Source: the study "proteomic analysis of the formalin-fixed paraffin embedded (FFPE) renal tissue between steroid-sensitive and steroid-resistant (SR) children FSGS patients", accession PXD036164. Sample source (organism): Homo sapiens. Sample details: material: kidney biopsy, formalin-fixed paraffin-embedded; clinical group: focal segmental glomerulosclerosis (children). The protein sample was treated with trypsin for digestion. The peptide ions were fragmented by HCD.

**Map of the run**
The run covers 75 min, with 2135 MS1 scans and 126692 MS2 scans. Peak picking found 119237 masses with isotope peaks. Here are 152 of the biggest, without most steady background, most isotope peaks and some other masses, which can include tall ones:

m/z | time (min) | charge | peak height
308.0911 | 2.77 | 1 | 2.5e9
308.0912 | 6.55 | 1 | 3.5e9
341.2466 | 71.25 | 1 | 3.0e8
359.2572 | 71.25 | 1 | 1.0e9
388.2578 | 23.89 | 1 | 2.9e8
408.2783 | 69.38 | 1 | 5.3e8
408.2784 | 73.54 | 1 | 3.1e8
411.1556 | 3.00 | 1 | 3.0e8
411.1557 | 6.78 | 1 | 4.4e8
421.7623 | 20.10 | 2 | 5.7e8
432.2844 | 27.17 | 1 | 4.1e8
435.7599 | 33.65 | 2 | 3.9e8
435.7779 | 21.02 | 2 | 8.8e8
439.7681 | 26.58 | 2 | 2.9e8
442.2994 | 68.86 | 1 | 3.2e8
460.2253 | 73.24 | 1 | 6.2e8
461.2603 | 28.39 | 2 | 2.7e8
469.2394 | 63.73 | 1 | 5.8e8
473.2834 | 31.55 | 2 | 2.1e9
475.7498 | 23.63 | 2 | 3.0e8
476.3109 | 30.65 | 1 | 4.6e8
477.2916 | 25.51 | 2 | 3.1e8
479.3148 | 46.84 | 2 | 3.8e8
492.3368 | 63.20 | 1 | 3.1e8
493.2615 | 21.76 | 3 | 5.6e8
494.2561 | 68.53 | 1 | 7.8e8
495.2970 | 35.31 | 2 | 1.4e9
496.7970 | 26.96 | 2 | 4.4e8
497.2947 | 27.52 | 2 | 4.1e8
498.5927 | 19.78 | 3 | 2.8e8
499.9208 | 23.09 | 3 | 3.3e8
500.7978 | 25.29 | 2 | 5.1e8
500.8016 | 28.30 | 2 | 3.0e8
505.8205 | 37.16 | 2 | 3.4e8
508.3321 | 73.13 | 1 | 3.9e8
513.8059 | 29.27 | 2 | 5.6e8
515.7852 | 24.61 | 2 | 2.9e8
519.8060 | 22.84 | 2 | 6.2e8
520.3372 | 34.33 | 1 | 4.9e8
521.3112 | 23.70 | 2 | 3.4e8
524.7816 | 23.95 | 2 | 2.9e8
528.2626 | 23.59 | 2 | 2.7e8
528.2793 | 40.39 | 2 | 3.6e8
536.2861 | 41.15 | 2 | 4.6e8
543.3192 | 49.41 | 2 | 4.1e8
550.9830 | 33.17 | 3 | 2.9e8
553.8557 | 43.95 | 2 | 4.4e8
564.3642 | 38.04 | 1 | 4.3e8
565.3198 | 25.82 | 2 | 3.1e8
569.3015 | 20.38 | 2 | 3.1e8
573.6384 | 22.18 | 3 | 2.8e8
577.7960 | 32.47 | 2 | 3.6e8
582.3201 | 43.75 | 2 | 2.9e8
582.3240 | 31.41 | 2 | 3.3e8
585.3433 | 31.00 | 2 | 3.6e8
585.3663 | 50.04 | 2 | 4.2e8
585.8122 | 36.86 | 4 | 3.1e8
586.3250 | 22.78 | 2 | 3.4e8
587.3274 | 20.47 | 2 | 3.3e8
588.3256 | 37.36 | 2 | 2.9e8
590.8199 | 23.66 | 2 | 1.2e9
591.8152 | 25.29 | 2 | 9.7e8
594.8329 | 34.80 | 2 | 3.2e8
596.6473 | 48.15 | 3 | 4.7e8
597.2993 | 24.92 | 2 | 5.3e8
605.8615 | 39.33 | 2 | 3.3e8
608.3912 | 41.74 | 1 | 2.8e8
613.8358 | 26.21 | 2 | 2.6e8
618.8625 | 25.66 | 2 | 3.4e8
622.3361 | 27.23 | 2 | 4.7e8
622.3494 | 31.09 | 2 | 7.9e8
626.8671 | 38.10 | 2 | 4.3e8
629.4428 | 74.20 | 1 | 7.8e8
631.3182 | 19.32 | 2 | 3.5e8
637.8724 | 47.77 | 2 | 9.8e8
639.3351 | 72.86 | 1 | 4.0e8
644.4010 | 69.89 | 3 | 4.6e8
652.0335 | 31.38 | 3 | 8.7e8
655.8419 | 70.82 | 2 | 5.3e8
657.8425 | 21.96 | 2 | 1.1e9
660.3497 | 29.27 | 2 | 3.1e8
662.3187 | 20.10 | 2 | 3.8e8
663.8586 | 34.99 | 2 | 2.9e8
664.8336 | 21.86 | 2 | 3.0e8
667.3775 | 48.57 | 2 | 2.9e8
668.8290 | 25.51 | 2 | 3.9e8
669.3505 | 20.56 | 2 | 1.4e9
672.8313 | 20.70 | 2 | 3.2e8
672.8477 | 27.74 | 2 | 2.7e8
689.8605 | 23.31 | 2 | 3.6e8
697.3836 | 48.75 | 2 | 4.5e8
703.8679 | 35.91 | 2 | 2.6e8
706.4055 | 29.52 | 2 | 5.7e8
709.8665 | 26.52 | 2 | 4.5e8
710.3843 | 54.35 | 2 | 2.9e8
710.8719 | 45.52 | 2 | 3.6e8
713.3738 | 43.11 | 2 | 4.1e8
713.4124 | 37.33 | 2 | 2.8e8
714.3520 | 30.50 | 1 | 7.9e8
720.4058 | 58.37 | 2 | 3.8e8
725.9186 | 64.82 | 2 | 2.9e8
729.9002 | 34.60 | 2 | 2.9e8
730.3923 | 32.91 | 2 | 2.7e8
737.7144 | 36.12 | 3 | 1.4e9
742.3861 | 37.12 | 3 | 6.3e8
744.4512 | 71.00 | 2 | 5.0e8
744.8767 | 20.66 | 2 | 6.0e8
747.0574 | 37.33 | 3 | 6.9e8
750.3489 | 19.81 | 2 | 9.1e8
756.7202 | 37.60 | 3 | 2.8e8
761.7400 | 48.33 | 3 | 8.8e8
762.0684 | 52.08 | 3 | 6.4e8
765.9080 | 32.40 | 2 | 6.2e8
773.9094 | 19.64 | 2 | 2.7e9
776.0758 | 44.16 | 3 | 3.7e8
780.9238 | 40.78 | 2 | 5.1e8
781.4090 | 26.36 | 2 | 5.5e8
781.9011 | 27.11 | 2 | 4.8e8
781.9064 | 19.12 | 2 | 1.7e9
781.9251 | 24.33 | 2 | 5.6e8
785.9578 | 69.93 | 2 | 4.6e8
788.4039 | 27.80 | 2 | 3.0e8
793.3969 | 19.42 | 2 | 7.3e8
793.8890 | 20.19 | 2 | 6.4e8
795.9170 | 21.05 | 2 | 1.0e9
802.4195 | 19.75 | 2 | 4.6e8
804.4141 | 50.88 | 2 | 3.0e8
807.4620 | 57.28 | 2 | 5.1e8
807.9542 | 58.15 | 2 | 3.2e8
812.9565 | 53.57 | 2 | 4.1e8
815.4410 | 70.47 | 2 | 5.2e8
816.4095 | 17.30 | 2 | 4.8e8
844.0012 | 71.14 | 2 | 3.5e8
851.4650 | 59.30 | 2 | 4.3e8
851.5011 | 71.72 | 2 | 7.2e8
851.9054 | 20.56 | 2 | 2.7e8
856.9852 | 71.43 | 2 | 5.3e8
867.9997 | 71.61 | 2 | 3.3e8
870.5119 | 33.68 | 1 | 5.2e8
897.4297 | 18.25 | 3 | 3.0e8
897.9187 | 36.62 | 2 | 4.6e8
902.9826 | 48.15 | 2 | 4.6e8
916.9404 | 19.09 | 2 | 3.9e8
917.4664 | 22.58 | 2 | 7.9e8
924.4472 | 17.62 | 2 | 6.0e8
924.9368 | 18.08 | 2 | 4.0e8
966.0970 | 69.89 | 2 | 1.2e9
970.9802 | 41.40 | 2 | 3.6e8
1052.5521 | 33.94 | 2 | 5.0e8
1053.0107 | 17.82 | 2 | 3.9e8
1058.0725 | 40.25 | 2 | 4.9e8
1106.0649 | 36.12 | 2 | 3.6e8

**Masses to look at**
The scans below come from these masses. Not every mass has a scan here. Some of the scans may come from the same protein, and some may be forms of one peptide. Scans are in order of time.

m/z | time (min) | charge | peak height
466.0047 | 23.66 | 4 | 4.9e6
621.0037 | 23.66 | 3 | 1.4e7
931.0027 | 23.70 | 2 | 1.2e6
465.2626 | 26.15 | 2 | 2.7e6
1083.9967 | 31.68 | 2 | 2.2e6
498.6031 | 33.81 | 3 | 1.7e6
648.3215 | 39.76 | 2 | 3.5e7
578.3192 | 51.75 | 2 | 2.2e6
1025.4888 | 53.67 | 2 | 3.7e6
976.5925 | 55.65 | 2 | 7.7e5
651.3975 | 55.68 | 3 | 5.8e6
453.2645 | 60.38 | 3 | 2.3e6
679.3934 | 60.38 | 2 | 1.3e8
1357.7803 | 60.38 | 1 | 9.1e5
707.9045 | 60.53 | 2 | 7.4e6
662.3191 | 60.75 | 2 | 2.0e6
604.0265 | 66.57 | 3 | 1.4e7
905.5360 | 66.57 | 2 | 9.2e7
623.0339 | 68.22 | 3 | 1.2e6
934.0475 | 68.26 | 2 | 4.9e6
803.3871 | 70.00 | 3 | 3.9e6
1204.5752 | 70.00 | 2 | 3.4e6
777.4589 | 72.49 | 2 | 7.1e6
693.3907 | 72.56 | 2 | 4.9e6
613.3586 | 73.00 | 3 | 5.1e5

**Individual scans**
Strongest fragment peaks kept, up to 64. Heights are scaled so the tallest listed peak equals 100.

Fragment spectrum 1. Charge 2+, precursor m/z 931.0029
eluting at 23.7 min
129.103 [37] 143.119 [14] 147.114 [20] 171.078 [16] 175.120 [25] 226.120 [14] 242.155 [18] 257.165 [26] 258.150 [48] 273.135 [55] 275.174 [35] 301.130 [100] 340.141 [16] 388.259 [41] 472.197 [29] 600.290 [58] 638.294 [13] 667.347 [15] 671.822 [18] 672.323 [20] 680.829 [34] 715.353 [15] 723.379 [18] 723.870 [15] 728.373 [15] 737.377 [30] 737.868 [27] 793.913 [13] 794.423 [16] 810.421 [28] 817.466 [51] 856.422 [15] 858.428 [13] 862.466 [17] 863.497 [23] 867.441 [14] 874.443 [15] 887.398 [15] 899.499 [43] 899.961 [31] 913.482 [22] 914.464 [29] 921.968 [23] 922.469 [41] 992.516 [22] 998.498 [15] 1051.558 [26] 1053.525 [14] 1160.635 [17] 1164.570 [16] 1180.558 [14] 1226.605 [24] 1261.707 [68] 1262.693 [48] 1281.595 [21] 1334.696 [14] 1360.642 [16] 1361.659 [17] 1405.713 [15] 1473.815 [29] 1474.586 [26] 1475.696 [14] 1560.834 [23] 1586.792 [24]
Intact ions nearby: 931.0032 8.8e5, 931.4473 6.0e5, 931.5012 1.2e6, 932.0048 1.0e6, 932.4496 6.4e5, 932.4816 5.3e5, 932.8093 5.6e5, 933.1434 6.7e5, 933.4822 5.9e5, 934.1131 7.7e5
Assignments:
b2 301.130
y12 1261.707
b5 600.290
a2 273.135
y2-NH3 258.150
y3 388.259
precursor-NH3²⁺ 922.469
y1-H2O 129.103
y2 275.174
b13²⁺ 680.829
b14²⁺ 737.377
b4 472.197
b7 810.421
y10 1051.558
b15 1586.792
y15 1560.834
y8 863.497
y1 147.114
b13-NH3²⁺ 672.323
b13-H2O²⁺ 671.822
y16²⁺ 862.466
b13 1360.642
b3-H2O 340.141
b14-H2O²⁺ 728.373
b9 998.498
b8 867.441
b15²⁺ 793.913
Putative IDs:
  HYGNKPIGMGGTFIIQK: 99%
Protein: Ester hydrolase C11orf54 (C11orf54, Q9H0W9)

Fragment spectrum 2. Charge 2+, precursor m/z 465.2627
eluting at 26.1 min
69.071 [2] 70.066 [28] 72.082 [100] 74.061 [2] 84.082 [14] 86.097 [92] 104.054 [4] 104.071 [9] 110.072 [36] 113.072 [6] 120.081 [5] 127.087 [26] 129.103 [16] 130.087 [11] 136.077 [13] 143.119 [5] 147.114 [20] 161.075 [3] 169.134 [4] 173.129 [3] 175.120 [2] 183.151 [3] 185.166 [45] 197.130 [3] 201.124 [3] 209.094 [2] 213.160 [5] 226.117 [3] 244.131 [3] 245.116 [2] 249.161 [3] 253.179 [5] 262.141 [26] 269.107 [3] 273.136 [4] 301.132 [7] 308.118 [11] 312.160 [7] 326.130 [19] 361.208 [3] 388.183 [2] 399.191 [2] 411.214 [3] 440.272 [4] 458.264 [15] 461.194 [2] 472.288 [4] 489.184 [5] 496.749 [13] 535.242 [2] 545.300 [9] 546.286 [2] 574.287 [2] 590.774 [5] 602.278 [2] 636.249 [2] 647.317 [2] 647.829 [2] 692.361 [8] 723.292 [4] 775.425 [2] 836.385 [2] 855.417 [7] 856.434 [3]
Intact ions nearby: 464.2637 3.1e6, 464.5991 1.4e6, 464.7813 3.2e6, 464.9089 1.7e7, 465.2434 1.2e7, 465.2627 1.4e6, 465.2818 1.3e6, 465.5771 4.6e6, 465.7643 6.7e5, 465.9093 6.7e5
Assignments: no ion series assigned
Putative IDs: none found

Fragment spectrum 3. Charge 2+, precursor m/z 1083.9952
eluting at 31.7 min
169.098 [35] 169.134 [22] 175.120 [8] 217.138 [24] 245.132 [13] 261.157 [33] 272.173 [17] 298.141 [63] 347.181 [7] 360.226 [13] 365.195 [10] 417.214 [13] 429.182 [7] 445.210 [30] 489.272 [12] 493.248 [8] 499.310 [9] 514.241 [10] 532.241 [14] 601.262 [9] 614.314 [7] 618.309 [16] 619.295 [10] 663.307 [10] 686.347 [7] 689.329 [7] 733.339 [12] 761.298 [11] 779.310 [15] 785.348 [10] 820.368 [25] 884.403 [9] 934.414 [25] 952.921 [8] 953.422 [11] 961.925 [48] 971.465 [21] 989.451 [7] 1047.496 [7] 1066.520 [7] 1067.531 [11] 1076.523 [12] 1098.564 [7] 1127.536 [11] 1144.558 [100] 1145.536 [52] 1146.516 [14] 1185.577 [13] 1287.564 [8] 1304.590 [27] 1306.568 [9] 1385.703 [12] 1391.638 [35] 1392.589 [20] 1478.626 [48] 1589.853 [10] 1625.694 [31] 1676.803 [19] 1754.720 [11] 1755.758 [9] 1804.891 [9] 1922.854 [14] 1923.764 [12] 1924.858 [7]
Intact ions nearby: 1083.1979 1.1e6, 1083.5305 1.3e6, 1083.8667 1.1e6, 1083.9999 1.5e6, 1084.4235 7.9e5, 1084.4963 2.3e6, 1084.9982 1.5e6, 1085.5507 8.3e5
Assignments:
y10 1144.558
internal PAE 298.141
y13 1478.626
y17²⁺ 961.925
y12 1391.638
internal PA 169.098
y2 261.157
y14 1625.694
internal PAEF 445.210
y11 1304.590
y8 934.414
y7 820.368
a2 217.138
y5 618.309
internal PAEFS 532.241
y17 1922.854
b2 245.132
y3 360.226
y6 733.339
y4 489.272
y17-NH3²⁺ 953.422
y10-NH3 1127.536
y15 1754.720
y17-H2O²⁺ 952.921
y11-NH3 1287.564
internal MPAE 429.182
b6 689.329
y9 1047.496
Putative IDs:
  IMPAEFSSC[Carbamidomethyl]PLNSDEEVNK: 99%
Protein: Ester hydrolase C11orf54 (C11orf54, Q9H0W9)

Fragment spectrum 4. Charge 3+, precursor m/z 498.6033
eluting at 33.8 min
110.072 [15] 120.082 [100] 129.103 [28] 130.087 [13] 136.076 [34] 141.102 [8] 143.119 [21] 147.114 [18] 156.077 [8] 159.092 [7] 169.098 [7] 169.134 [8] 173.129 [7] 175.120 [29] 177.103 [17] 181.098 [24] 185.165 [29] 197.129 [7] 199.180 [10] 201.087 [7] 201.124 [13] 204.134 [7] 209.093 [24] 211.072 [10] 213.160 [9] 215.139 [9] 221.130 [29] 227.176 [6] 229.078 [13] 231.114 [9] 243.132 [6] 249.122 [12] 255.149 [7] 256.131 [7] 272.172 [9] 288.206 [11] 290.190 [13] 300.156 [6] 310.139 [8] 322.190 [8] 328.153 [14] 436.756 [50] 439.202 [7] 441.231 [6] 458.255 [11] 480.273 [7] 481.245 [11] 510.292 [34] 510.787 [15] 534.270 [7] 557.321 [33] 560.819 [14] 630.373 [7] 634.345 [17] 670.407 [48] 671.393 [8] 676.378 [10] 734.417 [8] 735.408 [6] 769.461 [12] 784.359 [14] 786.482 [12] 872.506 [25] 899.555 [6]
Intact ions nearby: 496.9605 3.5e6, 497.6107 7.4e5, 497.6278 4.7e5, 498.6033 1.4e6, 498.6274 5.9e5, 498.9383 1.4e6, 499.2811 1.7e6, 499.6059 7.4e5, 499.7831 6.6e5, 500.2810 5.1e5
Assignments:
F immonium 120.082
y8²⁺ 436.756
y9²⁺ 510.292
y1-H2O 129.103
y8 872.506
b2-H2O 209.093
y1 147.114
y11²⁺ 634.345
y10²⁺ 560.819
y1-NH3 130.087
y6 676.378
y5 534.270
y2 204.134
Putative IDs:
  EPFTFPVK[Methyl]GIC[Carbamidomethyl]GK: 90%
Protein: Ester hydrolase C11orf54 (C11orf54, Q9H0W9)

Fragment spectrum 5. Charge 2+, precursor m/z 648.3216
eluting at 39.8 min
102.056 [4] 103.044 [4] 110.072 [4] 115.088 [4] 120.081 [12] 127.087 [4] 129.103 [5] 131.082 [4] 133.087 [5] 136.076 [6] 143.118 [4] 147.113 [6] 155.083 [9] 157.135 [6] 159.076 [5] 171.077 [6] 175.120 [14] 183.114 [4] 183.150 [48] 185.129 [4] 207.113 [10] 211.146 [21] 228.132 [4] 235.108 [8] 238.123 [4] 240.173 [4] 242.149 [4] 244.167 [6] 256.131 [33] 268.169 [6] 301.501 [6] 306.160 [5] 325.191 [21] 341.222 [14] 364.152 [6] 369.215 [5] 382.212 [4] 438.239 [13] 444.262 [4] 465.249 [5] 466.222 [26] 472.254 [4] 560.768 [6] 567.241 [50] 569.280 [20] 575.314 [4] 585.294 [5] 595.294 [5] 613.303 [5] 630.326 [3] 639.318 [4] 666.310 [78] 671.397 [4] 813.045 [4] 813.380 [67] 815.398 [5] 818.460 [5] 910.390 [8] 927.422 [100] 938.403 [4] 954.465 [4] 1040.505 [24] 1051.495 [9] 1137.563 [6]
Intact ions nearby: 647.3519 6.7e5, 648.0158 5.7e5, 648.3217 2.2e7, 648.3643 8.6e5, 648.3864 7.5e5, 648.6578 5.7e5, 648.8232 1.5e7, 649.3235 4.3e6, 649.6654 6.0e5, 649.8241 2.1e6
Assignments:
y7 927.422
y5 666.310
y6 813.380
y4 567.241
internal PL-CO 183.150
b3 256.131
y8 1040.505
internal PLN 325.191
internal PL 211.146
y9²⁺ 569.280
y1 175.120
a4 341.222
F immonium 120.081
internal GP 155.083
y7-NH3 910.390
y9-NH3²⁺ 560.768
internal GPL 268.169
y9 1137.563
b5-H2O 465.249
y2 306.160
b4 369.215
b2 159.076
b6-NH3 613.303
precursor-H2O²⁺ 639.318
a2 131.082
internal PLNF 472.254
internal GP-CO 127.087
internal GPLN 382.212
a3 228.132
b3-H2O 238.123
b6 630.326
Putative IDs:
  TGPLNFVTC[Carbamidomethyl]MR: 99%
Protein: Ester hydrolase C11orf54 (C11orf54, Q9H0W9)

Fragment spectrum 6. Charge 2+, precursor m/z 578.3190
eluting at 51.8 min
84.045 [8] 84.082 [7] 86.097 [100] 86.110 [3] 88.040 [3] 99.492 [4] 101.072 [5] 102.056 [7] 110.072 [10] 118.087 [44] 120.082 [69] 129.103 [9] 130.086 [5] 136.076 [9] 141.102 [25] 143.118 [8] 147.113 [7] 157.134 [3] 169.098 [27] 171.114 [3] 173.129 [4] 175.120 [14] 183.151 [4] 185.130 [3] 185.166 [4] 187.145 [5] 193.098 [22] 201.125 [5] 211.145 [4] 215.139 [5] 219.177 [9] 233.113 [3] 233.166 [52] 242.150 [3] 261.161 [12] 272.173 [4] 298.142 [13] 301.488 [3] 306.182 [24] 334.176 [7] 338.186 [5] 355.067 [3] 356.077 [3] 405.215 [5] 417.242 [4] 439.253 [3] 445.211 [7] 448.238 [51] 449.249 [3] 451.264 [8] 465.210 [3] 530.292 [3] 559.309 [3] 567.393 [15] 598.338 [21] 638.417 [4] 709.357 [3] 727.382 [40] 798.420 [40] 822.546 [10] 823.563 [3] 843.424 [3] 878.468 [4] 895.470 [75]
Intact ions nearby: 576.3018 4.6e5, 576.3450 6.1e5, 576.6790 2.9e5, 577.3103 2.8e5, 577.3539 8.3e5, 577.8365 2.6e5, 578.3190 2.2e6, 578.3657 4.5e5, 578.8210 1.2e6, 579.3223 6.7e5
Assignments:
L/I immonium 86.097
y7 895.470
F immonium 120.082
a2 233.166
y7²⁺ 448.238
y6 798.420
y5 727.382
internal PA 169.098
internal PA-CO 141.102
y4 598.338
y1 175.120
internal PAE 298.142
b2 261.161
Y immonium 136.076
y3 451.264
E-H2O immonium 84.045
E immonium 102.056
internal PAEF 445.211
y2 338.186
internal LP-CO 183.151
internal LP 211.145
Putative IDs:
  FLPAEFLYR: 99%
Protein: Ester hydrolase C11orf54 (C11orf54, Q9H0W9)

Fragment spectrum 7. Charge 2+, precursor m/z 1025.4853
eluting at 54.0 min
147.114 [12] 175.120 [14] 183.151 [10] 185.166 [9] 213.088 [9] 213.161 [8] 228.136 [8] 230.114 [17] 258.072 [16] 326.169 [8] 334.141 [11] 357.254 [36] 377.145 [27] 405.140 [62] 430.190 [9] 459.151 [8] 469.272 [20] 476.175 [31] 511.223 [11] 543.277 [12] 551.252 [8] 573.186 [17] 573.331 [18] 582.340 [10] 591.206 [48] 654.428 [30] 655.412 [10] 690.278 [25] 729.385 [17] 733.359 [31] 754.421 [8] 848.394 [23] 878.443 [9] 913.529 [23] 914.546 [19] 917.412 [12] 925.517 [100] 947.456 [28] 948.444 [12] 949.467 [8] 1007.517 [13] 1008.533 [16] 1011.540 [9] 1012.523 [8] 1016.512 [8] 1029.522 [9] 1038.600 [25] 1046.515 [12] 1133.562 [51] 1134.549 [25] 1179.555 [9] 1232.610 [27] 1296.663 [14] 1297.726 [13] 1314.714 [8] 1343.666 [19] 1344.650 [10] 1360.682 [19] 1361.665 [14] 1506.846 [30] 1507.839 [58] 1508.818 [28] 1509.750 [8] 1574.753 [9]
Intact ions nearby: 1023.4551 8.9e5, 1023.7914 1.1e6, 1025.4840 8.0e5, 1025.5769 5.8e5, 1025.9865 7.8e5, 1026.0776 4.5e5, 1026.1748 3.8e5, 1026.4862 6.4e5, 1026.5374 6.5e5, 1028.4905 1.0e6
Assignments:
b3 405.140
y10 1133.562
b5 591.206
b4 476.175
y6 733.359
y8 947.456
y11 1232.610
a3 377.145
b6 690.278
y7 848.394
y12 1360.682
y12-NH3 1343.666
y5 573.331
b5-H2O 573.186
b2 258.072
y9 1046.515
y1 147.114
b8 917.412
internal FAD 334.141
y14 1574.753
b4-NH3 459.151
Putative IDs:
  [Formyl]-DNFADVQVSVVDC[Carbamidomethyl]PDLTK: 85%
  something unlisted: 15%
Protein: Ester hydrolase C11orf54 (C11orf54, Q9H0W9)

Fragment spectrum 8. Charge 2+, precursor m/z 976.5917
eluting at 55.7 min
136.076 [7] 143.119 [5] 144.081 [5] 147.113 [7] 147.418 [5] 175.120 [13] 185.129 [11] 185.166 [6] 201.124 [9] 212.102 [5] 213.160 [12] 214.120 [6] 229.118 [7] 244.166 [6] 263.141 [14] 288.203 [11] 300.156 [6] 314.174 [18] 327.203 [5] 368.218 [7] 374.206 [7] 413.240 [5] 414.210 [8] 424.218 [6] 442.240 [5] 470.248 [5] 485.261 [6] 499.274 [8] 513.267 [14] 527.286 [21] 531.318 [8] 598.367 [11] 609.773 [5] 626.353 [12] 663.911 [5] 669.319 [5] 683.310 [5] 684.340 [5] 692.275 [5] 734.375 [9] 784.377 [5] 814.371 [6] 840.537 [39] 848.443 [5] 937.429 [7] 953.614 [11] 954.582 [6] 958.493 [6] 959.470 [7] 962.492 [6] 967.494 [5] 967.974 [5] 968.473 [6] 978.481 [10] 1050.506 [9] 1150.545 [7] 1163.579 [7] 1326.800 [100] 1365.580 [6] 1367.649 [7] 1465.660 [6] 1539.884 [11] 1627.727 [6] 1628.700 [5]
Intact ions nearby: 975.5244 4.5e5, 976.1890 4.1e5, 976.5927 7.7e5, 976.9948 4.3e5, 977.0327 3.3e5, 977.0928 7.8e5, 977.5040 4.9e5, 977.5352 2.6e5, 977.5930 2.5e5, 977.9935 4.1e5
Assignments:
y11 1326.800
y7 840.537
b6 527.286
b3 314.174
b7 626.353
internal LV 213.160
y8 953.614
b2 185.129
internal EV-CO 201.124
y4 531.318
y1 147.113
internal PYL 374.206
internal EV 229.118
Y immonium 136.076
internal LV-CO 185.166
internal AEV 300.156
internal VN 214.120
y11²⁺ 663.911
b4 413.240
internal LVN 327.203
Putative IDs:
  IAEVGGVPYLLPLVNQK[Methyl]K: 85%
  something unlisted: 15%
Protein: Ester hydrolase C11orf54 (C11orf54, Q9H0W9)

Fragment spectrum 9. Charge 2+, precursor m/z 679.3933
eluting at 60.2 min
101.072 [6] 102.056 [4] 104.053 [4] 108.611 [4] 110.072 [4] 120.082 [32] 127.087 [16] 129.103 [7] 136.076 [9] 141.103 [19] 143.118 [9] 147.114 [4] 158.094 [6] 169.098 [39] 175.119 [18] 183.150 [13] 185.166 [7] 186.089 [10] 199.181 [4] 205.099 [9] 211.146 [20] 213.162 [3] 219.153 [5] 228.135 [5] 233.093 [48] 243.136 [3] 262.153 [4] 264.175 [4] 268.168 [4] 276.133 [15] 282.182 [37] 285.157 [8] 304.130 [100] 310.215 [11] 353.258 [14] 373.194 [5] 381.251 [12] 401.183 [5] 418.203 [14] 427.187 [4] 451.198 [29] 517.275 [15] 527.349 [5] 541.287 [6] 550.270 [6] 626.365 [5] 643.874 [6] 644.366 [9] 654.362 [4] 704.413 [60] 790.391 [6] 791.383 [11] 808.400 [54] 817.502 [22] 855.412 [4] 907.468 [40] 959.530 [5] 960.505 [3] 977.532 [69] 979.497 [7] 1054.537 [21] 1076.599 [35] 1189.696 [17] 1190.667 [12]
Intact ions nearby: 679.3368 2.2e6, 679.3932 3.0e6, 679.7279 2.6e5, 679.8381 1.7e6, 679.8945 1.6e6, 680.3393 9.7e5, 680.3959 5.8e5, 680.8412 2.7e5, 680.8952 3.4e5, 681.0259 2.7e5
Assignments:
y8 977.532
y6 704.413
b2 169.098
b3 282.182
y9 1076.599
F immonium 120.082
y7 817.502
a2 141.103
y1 175.119
y10 1189.696
a4 353.258
b4 381.251
internal PLV 310.215
y11²⁺ 643.874
y1-NH3 158.094
b5 541.287
internal LVC[Carbamidomethyl] 373.194
y8-H2O 959.530
b3-H2O 264.175
y2 262.153
b6 654.362
y8-NH3 960.505
Putative IDs:
  APLVC[Carbamidomethyl]LPVFVSR: 99%
Protein: Ester hydrolase C11orf54 (C11orf54, Q9H0W9)

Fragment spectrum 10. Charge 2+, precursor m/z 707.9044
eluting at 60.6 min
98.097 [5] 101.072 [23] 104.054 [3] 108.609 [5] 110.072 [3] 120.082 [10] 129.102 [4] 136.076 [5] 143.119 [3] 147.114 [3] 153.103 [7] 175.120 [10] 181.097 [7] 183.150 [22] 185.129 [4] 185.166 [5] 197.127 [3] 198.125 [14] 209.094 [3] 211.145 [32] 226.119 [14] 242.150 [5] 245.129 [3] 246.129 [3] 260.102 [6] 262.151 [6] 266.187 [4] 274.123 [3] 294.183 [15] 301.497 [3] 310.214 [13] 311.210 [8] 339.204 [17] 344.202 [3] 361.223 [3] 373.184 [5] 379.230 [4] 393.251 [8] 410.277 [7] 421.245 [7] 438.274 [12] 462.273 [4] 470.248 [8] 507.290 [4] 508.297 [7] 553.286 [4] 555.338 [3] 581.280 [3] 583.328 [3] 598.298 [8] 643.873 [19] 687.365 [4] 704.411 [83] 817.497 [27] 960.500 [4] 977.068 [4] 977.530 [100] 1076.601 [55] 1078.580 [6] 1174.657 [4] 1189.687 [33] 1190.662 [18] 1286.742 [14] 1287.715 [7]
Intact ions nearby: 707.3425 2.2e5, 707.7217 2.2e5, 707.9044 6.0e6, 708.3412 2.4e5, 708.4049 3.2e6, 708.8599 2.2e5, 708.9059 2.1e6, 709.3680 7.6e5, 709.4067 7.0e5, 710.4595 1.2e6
Against scan 9, this peptide measures about 57.02 Da heavier. Recurring here: scan 9's y1, y2, y6, y7, y8, y9, y10 and y11²⁺. Moved by the same mass: that scan's b2 to 226.119, b3 to 339.204, b4 to 438.274, b5 to 598.298.
Assignments:
y8 977.530
y6 704.411
y9 1076.601
y10 1189.687
internal PL 211.145
y7 817.497
a1 101.072
internal PL-CO 183.150
y11²⁺ 643.873
b3 339.204
a2 198.125
y11 1286.742
b2 226.119
internal PLV 310.214
b4 438.274
F immonium 120.082
y1 175.120
a3 311.210
internal PLVC[Carbamidomethyl] 470.248
b5 598.298
a4 410.277
y4 508.297
y2 262.151
y8-NH3 960.500
y6-NH3²⁺ 344.202
y2-NH3 245.129
y3 361.223
internal PLVC[Carbamidomethyl]L 583.328
internal C[Carbamidomethyl]L-CO 246.129
internal C[Carbamidomethyl]L 274.123
Putative IDs:
  [Carbamidomethyl]-APLVC[Carbamidomethyl]LPVFVSR: 80%
  something unlisted: 20%
Protein: Ester hydrolase C11orf54 (C11orf54, Q9H0W9), if the peptide is right

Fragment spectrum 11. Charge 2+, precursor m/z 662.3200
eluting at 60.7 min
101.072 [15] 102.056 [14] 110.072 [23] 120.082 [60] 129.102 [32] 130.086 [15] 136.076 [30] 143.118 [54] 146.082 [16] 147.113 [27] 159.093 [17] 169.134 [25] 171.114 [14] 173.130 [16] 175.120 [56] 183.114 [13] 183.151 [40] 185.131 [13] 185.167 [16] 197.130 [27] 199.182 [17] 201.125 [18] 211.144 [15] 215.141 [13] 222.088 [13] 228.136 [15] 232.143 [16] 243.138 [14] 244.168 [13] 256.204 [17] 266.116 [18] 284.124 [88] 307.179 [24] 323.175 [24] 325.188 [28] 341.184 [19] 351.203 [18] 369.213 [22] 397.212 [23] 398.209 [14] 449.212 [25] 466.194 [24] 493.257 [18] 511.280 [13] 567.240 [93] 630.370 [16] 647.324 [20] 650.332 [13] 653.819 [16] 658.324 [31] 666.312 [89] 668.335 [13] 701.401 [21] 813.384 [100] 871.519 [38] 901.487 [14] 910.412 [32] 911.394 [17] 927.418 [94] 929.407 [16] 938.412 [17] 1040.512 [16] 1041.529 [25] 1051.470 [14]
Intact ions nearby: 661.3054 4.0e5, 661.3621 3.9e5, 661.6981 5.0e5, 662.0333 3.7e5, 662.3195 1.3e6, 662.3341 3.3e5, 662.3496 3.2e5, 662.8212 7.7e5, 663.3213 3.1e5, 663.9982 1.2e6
Relative to scan 5, the neutral mass is about 28.00 Da heavier. Shared peaks include scan 5's y1, y4, y5, y6, y7 and y8. Moved by the same mass: that scan's b3 to 284.124, b4 to 397.212, b6 to 658.324.
Assignments:
y6 813.384
y7 927.418
y4 567.240
y5 666.312
b3 284.124
F immonium 120.082
y1 175.120
internal PL-CO 183.151
y7-NH3 910.412
b6 658.324
internal PLN 325.188
y3 466.194
b4 397.212
internal VT 201.125
b3-H2O 266.116
internal VT-CO 173.130
y8 1040.512
internal PL 211.144
internal LN 228.136
a1 102.056
internal VT-H2O 183.114
Putative IDs:
  [Formyl]-TGPLNFVTC[Carbamidomethyl]MR: 85%
  something unlisted: 15%
Protein: Ester hydrolase C11orf54 (C11orf54, Q9H0W9)

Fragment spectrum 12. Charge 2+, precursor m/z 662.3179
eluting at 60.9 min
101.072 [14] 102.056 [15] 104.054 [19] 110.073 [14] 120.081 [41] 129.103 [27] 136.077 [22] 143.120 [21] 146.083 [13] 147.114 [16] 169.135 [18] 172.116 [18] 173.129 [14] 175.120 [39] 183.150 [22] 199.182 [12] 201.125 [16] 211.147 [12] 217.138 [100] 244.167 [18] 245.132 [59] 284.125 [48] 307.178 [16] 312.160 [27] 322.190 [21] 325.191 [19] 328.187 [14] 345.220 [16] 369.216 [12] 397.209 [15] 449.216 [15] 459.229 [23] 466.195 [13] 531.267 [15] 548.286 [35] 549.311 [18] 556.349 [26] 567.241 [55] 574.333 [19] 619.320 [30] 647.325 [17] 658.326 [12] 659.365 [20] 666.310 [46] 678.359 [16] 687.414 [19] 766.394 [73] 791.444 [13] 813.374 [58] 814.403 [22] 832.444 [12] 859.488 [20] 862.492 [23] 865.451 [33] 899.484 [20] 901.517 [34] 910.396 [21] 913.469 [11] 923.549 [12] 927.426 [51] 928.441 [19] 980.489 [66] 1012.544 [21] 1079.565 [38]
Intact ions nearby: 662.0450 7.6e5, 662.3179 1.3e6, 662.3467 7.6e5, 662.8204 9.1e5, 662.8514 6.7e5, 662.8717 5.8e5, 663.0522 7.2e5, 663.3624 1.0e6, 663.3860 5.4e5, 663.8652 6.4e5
Same precursor as scan 11 and at about the same time. The peaks in common include that scan's b4, b6, y1, y3, y4, y5, y6 and y7.
Assignments:
y6 813.374
y4 567.241
y7 927.426
b3 284.125
y5 666.310
F immonium 120.081
y1 175.120
y7-NH3 910.396
M immonium 104.054
internal PLN 325.191
b4 397.209
a1 102.056
y3 466.195
a4 369.216
b6 658.326
Putative IDs:
  [Formyl]-TGPLNFVTC[Carbamidomethyl]MR: 85%
  something unlisted: 15%
Protein: Ester hydrolase C11orf54 (C11orf54, Q9H0W9)

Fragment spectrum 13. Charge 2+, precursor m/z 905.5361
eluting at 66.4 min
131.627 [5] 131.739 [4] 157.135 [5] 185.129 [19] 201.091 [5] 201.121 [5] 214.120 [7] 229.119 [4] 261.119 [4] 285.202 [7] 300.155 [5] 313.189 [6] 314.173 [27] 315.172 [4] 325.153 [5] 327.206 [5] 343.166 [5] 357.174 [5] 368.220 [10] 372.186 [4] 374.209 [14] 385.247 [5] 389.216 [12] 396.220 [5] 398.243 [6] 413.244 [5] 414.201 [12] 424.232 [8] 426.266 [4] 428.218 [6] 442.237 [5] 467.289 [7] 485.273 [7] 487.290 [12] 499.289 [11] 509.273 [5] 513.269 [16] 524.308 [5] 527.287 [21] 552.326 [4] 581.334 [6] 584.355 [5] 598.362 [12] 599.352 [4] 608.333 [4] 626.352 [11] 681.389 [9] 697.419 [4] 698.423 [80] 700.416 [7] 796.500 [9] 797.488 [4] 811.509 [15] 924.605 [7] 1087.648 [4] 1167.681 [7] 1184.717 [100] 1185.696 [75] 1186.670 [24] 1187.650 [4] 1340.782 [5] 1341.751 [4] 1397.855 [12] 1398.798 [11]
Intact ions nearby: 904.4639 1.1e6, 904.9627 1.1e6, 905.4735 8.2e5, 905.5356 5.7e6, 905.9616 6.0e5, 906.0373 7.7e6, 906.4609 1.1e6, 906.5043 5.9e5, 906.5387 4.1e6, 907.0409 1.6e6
Against scan 8, the neutral mass is about 142.11 Da lighter. Shared peaks include scan 8's b2, b3, b4, b6 and b7. Moved by the same mass: scan 8's y4 to 389.216 (y3 here), y7 to 698.423 (y6 here), y8 to 811.509 (y7 here).
Assignments:
y10 1184.717
y6 698.423
b3 314.173
b6 527.287
b2 185.129
y7 811.509
internal PYL 374.209
y3 389.216
a7 598.362
b7 626.352
a6 499.289
y6-NH3 681.389
internal VN 214.120
y8 924.605
y10-NH3 1167.681
internal VGGV 313.189
internal AEV 300.155
b6-H2O 509.273
b4 413.244
internal LVN 327.206
internal EVGG 343.166
a2 157.135
a4 385.247
y5-NH3 584.355
y12 1340.782
y9 1087.648
internal EV 229.119
y3-NH3 372.186
b7-H2O 608.333
Putative IDs:
  IAEVGGVPYLLPLVNQK: 99%
Protein: Ester hydrolase C11orf54 (C11orf54, Q9H0W9)

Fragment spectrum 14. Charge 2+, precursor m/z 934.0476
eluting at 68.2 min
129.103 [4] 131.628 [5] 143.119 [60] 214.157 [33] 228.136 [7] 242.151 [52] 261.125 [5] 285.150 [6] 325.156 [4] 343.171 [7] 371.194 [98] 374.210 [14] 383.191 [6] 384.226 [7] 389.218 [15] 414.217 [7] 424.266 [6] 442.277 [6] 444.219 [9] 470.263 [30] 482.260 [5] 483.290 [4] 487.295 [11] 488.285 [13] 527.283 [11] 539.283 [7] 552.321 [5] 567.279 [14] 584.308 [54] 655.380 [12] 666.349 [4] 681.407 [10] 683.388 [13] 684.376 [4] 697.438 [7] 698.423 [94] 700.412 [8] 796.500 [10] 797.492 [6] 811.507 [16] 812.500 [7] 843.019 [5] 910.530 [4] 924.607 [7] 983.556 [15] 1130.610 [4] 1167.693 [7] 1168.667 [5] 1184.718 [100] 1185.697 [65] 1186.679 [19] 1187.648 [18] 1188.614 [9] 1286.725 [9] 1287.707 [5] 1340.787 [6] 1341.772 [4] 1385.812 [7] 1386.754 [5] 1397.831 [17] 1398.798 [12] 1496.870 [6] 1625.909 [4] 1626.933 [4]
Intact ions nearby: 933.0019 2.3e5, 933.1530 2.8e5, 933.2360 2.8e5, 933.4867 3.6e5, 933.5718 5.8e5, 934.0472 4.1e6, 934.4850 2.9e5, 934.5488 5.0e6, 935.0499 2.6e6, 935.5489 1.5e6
Compared with scan 13, the neutral mass is about 57.02 Da heavier. Recurring here: that scan's y3, y6, y7, y10 and y12. Moved by the same mass: scan 13's b2 to 242.151, b3 to 371.194, b4 to 470.263, b6 to 584.308.
Assignments:
y10 1184.718
b3 371.194
y6 698.423
a1 143.119
b6 584.308
b2 242.151
a2 214.157
b4 470.263
y13 1397.831
y7 811.507
y3 389.218
internal PYL 374.210
y4 488.285
b5 527.283
internal PYLL 487.295
y10-NH3 1167.693
y14 1496.870
y12 1340.787
internal PLVNQ 552.321
internal PY 261.125
y15 1625.909
y1-H2O 129.103
Putative IDs:
  [Carbamidomethyl]-IAEVGGVPYLLPLVNQK: 70%
  something unlisted: 30%
Protein: Ester hydrolase C11orf54 (C11orf54, Q9H0W9), if the peptide is right

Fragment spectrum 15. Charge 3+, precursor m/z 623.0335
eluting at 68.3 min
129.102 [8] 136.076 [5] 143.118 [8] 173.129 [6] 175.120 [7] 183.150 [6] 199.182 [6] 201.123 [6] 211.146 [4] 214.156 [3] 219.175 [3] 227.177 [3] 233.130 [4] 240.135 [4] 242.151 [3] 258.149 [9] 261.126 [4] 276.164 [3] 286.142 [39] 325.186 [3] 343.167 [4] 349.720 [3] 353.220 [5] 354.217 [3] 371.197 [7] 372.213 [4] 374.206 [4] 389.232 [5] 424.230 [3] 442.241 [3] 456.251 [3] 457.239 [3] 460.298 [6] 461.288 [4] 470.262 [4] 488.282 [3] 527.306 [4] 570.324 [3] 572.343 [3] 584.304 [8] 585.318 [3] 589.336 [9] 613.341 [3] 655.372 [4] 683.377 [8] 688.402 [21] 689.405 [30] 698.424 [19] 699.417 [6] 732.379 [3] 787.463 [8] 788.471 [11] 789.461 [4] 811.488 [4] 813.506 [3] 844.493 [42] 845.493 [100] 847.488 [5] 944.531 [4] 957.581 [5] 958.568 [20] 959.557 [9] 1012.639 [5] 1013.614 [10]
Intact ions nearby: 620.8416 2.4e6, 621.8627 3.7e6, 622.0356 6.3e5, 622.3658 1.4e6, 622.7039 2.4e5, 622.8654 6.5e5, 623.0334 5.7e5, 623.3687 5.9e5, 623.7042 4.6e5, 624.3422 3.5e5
Compared with scan 13, the neutral mass is about 57.02 Da heavier. The peaks in common include scan 13's y6. Shifted by that mass: that scan's b2 to 242.151, b3 to 371.197, b4 to 470.262, b6 to 584.304, b7 to 683.377.
Assignments:
y6 698.424
y2-NH3 258.149
y1-H2O 129.102
b7 683.377
b6 584.304
a1 143.118
b3 371.197
y13²⁺ 699.417
Y immonium 136.076
y7 811.488
b4 470.262
y4 488.282
b2 242.151
y6²⁺ 349.720
a2 214.156
Putative IDs:
  [Carbamidomethyl]-IAEVGGVPYLLPLVNQK: 75%
  something unlisted: 25%
Protein: Ester hydrolase C11orf54 (C11orf54, Q9H0W9), if the peptide is right

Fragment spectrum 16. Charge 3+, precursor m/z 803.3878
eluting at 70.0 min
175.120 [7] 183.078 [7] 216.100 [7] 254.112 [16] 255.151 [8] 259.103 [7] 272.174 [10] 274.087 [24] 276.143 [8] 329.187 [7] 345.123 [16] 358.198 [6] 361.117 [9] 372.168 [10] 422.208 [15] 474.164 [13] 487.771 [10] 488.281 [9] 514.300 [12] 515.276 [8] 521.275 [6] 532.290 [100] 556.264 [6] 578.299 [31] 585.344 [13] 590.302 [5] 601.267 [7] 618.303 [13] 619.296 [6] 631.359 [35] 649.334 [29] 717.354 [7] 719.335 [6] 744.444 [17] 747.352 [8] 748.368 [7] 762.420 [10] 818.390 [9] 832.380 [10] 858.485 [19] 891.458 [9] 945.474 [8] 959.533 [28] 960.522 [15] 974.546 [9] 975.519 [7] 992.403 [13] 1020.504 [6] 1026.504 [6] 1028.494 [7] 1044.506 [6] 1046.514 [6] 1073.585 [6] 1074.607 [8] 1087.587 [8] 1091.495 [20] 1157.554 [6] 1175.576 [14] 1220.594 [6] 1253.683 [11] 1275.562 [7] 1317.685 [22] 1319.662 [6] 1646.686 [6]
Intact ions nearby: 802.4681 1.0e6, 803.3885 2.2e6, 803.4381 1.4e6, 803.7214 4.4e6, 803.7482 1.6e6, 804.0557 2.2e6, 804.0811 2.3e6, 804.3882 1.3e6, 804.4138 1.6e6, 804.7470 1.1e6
Assignments:
y5 578.299
y6 649.334
b2 274.087
y12 1317.685
b3 345.123
y3 422.208
b4 474.164
b8 992.403
y5-CH4SO 514.300
y12-CH4SO 1253.683
y7 762.420
internal SFH 372.168
internal C[Carbamidomethyl]AE 361.117
y8 891.458
b11 1275.562
b14 1646.686
y9 1020.504
y4 521.275
internal PSLEE 556.264
Putative IDs:
  [Acetyl]-AC[Carbamidomethyl]AEFSFHVPSLEELAGVM[Oxidation]QK: 99%
Protein: Ester hydrolase C11orf54 (C11orf54, Q9H0W9)
Likely co-fragmented peptide: FDGALNVDLTEFQTNLVPYPR (3+), giving y1 175.120, y2 272.174, y4 532.290, y5 631.359, b7 717.354, y6 744.444, b8 832.380, y7 858.485, b9 945.474, y8 959.533, b10 1046.514, y9 1087.587

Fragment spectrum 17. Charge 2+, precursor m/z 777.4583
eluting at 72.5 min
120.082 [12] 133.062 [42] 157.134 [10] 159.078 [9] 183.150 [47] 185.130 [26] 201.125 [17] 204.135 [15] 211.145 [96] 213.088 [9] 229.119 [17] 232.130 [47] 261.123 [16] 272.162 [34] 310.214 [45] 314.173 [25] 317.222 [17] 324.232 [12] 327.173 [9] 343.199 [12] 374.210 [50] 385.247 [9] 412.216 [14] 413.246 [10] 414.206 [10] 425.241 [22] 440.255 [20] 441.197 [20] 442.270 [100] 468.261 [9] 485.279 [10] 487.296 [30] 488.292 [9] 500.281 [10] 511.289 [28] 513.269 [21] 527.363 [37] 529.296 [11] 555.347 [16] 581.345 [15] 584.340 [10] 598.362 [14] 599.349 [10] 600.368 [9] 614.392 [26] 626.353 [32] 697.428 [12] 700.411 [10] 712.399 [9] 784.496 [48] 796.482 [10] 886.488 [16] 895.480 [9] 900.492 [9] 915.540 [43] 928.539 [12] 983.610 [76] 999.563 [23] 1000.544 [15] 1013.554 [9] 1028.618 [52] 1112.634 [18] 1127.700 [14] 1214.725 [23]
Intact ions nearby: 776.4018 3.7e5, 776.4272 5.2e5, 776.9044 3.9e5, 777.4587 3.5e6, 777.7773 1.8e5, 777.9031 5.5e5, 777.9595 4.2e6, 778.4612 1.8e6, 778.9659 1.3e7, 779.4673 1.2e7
Relative to scan 13, the neutral mass is about 256.16 Da lighter. Recurring here: scan 13's b2, b3, b4 and b7. Moved by the same mass: that scan's y3 to 133.062 (y1 here), y6 to 442.270 (y4 here), y7 to 555.347 (y5 here).
Assignments:
y4 442.270
internal PYL 374.210
y2 232.130
internal PLV 310.214
y1 133.062
b7 626.353
internal PYLL 487.296
b2 185.130
b3 314.173
b10 999.563
y4-NH3 425.241
b11 1112.634
b9 886.488
y5 555.347
a7 598.362
internal PYLLPL 697.428
internal LLP 324.232
y8 928.539
b4 413.246
a2 157.134
a4 385.247
Putative IDs:
  IAEVGGVPYLLPLVN: 99%
Protein: Ester hydrolase C11orf54 (C11orf54, Q9H0W9)

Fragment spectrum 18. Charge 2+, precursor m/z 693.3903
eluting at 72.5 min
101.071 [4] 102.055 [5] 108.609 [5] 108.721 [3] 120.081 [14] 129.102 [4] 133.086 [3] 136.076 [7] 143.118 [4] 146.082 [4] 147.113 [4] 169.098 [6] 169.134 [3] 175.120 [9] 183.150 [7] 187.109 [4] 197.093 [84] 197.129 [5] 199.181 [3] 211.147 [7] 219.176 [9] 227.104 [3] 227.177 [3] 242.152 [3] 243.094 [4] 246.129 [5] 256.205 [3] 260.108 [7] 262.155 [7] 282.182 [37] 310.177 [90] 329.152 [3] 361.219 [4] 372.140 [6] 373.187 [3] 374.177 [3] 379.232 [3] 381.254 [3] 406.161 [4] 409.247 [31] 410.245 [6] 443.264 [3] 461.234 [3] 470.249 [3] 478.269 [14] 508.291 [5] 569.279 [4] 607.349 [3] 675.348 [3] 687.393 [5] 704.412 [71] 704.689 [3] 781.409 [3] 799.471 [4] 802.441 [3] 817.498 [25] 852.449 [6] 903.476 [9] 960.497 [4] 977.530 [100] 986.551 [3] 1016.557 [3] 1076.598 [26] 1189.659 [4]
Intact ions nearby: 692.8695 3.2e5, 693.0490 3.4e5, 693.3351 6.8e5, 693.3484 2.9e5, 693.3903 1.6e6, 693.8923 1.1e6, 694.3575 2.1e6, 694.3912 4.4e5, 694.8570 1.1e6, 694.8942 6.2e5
Against scan 9, the neutral mass is about 27.99 Da heavier. Shared peaks include scan 9's y1, y2, y6, y7, y8 and y9. Shifted by that mass: scan 9's b2 to 197.093, b3 to 310.177, b4 to 409.247, b5 to 569.279.
Assignments:
y8 977.530
b3 310.177
b2 197.093
y6 704.412
a3 282.182
b4 409.247
y9 1076.598
y7 817.498
F immonium 120.081
y1 175.120
y2 262.155
internal PL 211.147
internal VC[Carbamidomethyl] 260.108
internal PL-CO 183.150
a2 169.098
y4 508.291
y6-NH3 687.393
internal PV 197.129
internal VS 187.109
b5 569.279
y3 361.219
y8-NH3 960.497
internal PV-CO 169.134
a4 381.254
Putative IDs:
  [Formyl]-APLVC[Carbamidomethyl]LPVFVSR: 90%
Protein: Ester hydrolase C11orf54 (C11orf54, Q9H0W9)

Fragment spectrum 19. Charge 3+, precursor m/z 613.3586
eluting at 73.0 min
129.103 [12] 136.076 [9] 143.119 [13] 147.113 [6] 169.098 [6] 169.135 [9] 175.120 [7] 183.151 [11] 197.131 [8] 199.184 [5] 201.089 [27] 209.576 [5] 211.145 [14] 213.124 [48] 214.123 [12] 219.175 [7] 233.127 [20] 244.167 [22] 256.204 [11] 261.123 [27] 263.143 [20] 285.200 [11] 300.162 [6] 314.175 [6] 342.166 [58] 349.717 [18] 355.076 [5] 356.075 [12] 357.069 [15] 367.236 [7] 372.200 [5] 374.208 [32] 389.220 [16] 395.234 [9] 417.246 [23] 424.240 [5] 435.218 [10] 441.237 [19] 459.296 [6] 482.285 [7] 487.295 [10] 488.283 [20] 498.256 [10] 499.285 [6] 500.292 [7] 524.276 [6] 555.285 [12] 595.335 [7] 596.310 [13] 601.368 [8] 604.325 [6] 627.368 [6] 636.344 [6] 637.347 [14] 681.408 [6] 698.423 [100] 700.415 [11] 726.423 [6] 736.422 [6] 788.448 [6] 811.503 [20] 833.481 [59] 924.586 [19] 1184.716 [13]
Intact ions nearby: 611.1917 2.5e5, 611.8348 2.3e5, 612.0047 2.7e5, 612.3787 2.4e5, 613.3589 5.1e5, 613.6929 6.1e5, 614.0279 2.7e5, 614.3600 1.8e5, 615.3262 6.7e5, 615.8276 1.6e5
Compared with scan 13, this peptide measures about 28.00 Da heavier. The peaks in common include scan 13's y3, y6, y7, y8 and y10. Moved by the same mass: scan 13's b2 to 213.124, b3 to 342.166, b4 to 441.237, b6 to 555.285.
Assignments:
y6 698.423
b3 342.166
b2 213.124
internal PYL 374.208
internal AE 201.089
internal PY 261.123
internal PY-CO 233.127
y4 488.283
y7 811.503
y8 924.586
b4 441.237
y6²⁺ 349.717
y3 389.220
internal LP 211.145
y10 1184.716
y1-H2O 129.103
b6 555.285
internal LP-CO 183.151
internal PYLL 487.295
b5 498.256
Y immonium 136.076
internal VP-CO 169.135
y5 601.368
internal VP 197.131
a3 314.175
y1 147.113
b7-H2O 636.344
Putative IDs:
  [Formyl]-IAEVGGVPYLLPLVNQK: 90%
Protein: Ester hydrolase C11orf54 (C11orf54, Q9H0W9)

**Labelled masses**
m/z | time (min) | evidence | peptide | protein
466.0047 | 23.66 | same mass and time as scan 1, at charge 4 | HYGNKPIGMGGTFIIQK | C11orf54
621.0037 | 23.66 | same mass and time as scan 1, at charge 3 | HYGNKPIGMGGTFIIQK | C11orf54
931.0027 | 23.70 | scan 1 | HYGNKPIGMGGTFIIQK | C11orf54
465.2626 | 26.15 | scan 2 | not assigned | -
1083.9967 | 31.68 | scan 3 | IMPAEFSSC[Carbamidomethyl]PLNSDEEVNK | C11orf54
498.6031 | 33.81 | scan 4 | EPFTFPVK[Methyl]GIC[Carbamidomethyl]GK | C11orf54
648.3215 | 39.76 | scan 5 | TGPLNFVTC[Carbamidomethyl]MR | C11orf54
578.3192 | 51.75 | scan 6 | FLPAEFLYR | C11orf54
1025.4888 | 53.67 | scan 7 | [Formyl]-DNFADVQVSVVDC[Carbamidomethyl]PDLTK | C11orf54
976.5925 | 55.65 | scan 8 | IAEVGGVPYLLPLVNQK[Methyl]K | C11orf54
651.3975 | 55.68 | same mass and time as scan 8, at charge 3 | IAEVGGVPYLLPLVNQK[Methyl]K | C11orf54
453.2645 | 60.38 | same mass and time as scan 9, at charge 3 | APLVC[Carbamidomethyl]LPVFVSR | C11orf54
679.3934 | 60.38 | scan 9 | APLVC[Carbamidomethyl]LPVFVSR | C11orf54
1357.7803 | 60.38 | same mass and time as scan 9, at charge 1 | APLVC[Carbamidomethyl]LPVFVSR | C11orf54
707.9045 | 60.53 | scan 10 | [Carbamidomethyl]-APLVC[Carbamidomethyl]LPVFVSR (uncertain) | C11orf54, if the peptide is right
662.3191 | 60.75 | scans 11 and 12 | [Formyl]-TGPLNFVTC[Carbamidomethyl]MR | C11orf54
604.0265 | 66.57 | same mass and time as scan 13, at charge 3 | IAEVGGVPYLLPLVNQK | C11orf54
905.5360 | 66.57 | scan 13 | IAEVGGVPYLLPLVNQK | C11orf54
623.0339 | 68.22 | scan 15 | [Carbamidomethyl]-IAEVGGVPYLLPLVNQK (uncertain) | C11orf54, if the peptide is right
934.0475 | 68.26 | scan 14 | [Carbamidomethyl]-IAEVGGVPYLLPLVNQK (uncertain) | C11orf54, if the peptide is right
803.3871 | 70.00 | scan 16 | [Acetyl]-AC[Carbamidomethyl]AEFSFHVPSLEELAGVM[Oxidation]QK | C11orf54
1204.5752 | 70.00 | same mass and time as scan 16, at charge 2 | [Acetyl]-AC[Carbamidomethyl]AEFSFHVPSLEELAGVM[Oxidation]QK | C11orf54
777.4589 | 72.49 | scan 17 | IAEVGGVPYLLPLVN | C11orf54
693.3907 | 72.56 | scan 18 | [Formyl]-APLVC[Carbamidomethyl]LPVFVSR | C11orf54
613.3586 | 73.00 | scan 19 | [Formyl]-IAEVGGVPYLLPLVNQK | C11orf54

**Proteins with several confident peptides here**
- Scans 1, 3, 4, 5, 6, 7, 8, 9, 11, 12, 13, 16, 17, 18 and 19: 11 peptides of Ester hydrolase C11orf54 (C11orf54, Q9H0W9). These scans cover residues 2-22, 26-56, 59-76, 179-189, 195-211, 218-236, 245-256 and 294-302 of its 315 residues. Scans 10, 14 and 15 may belong here too.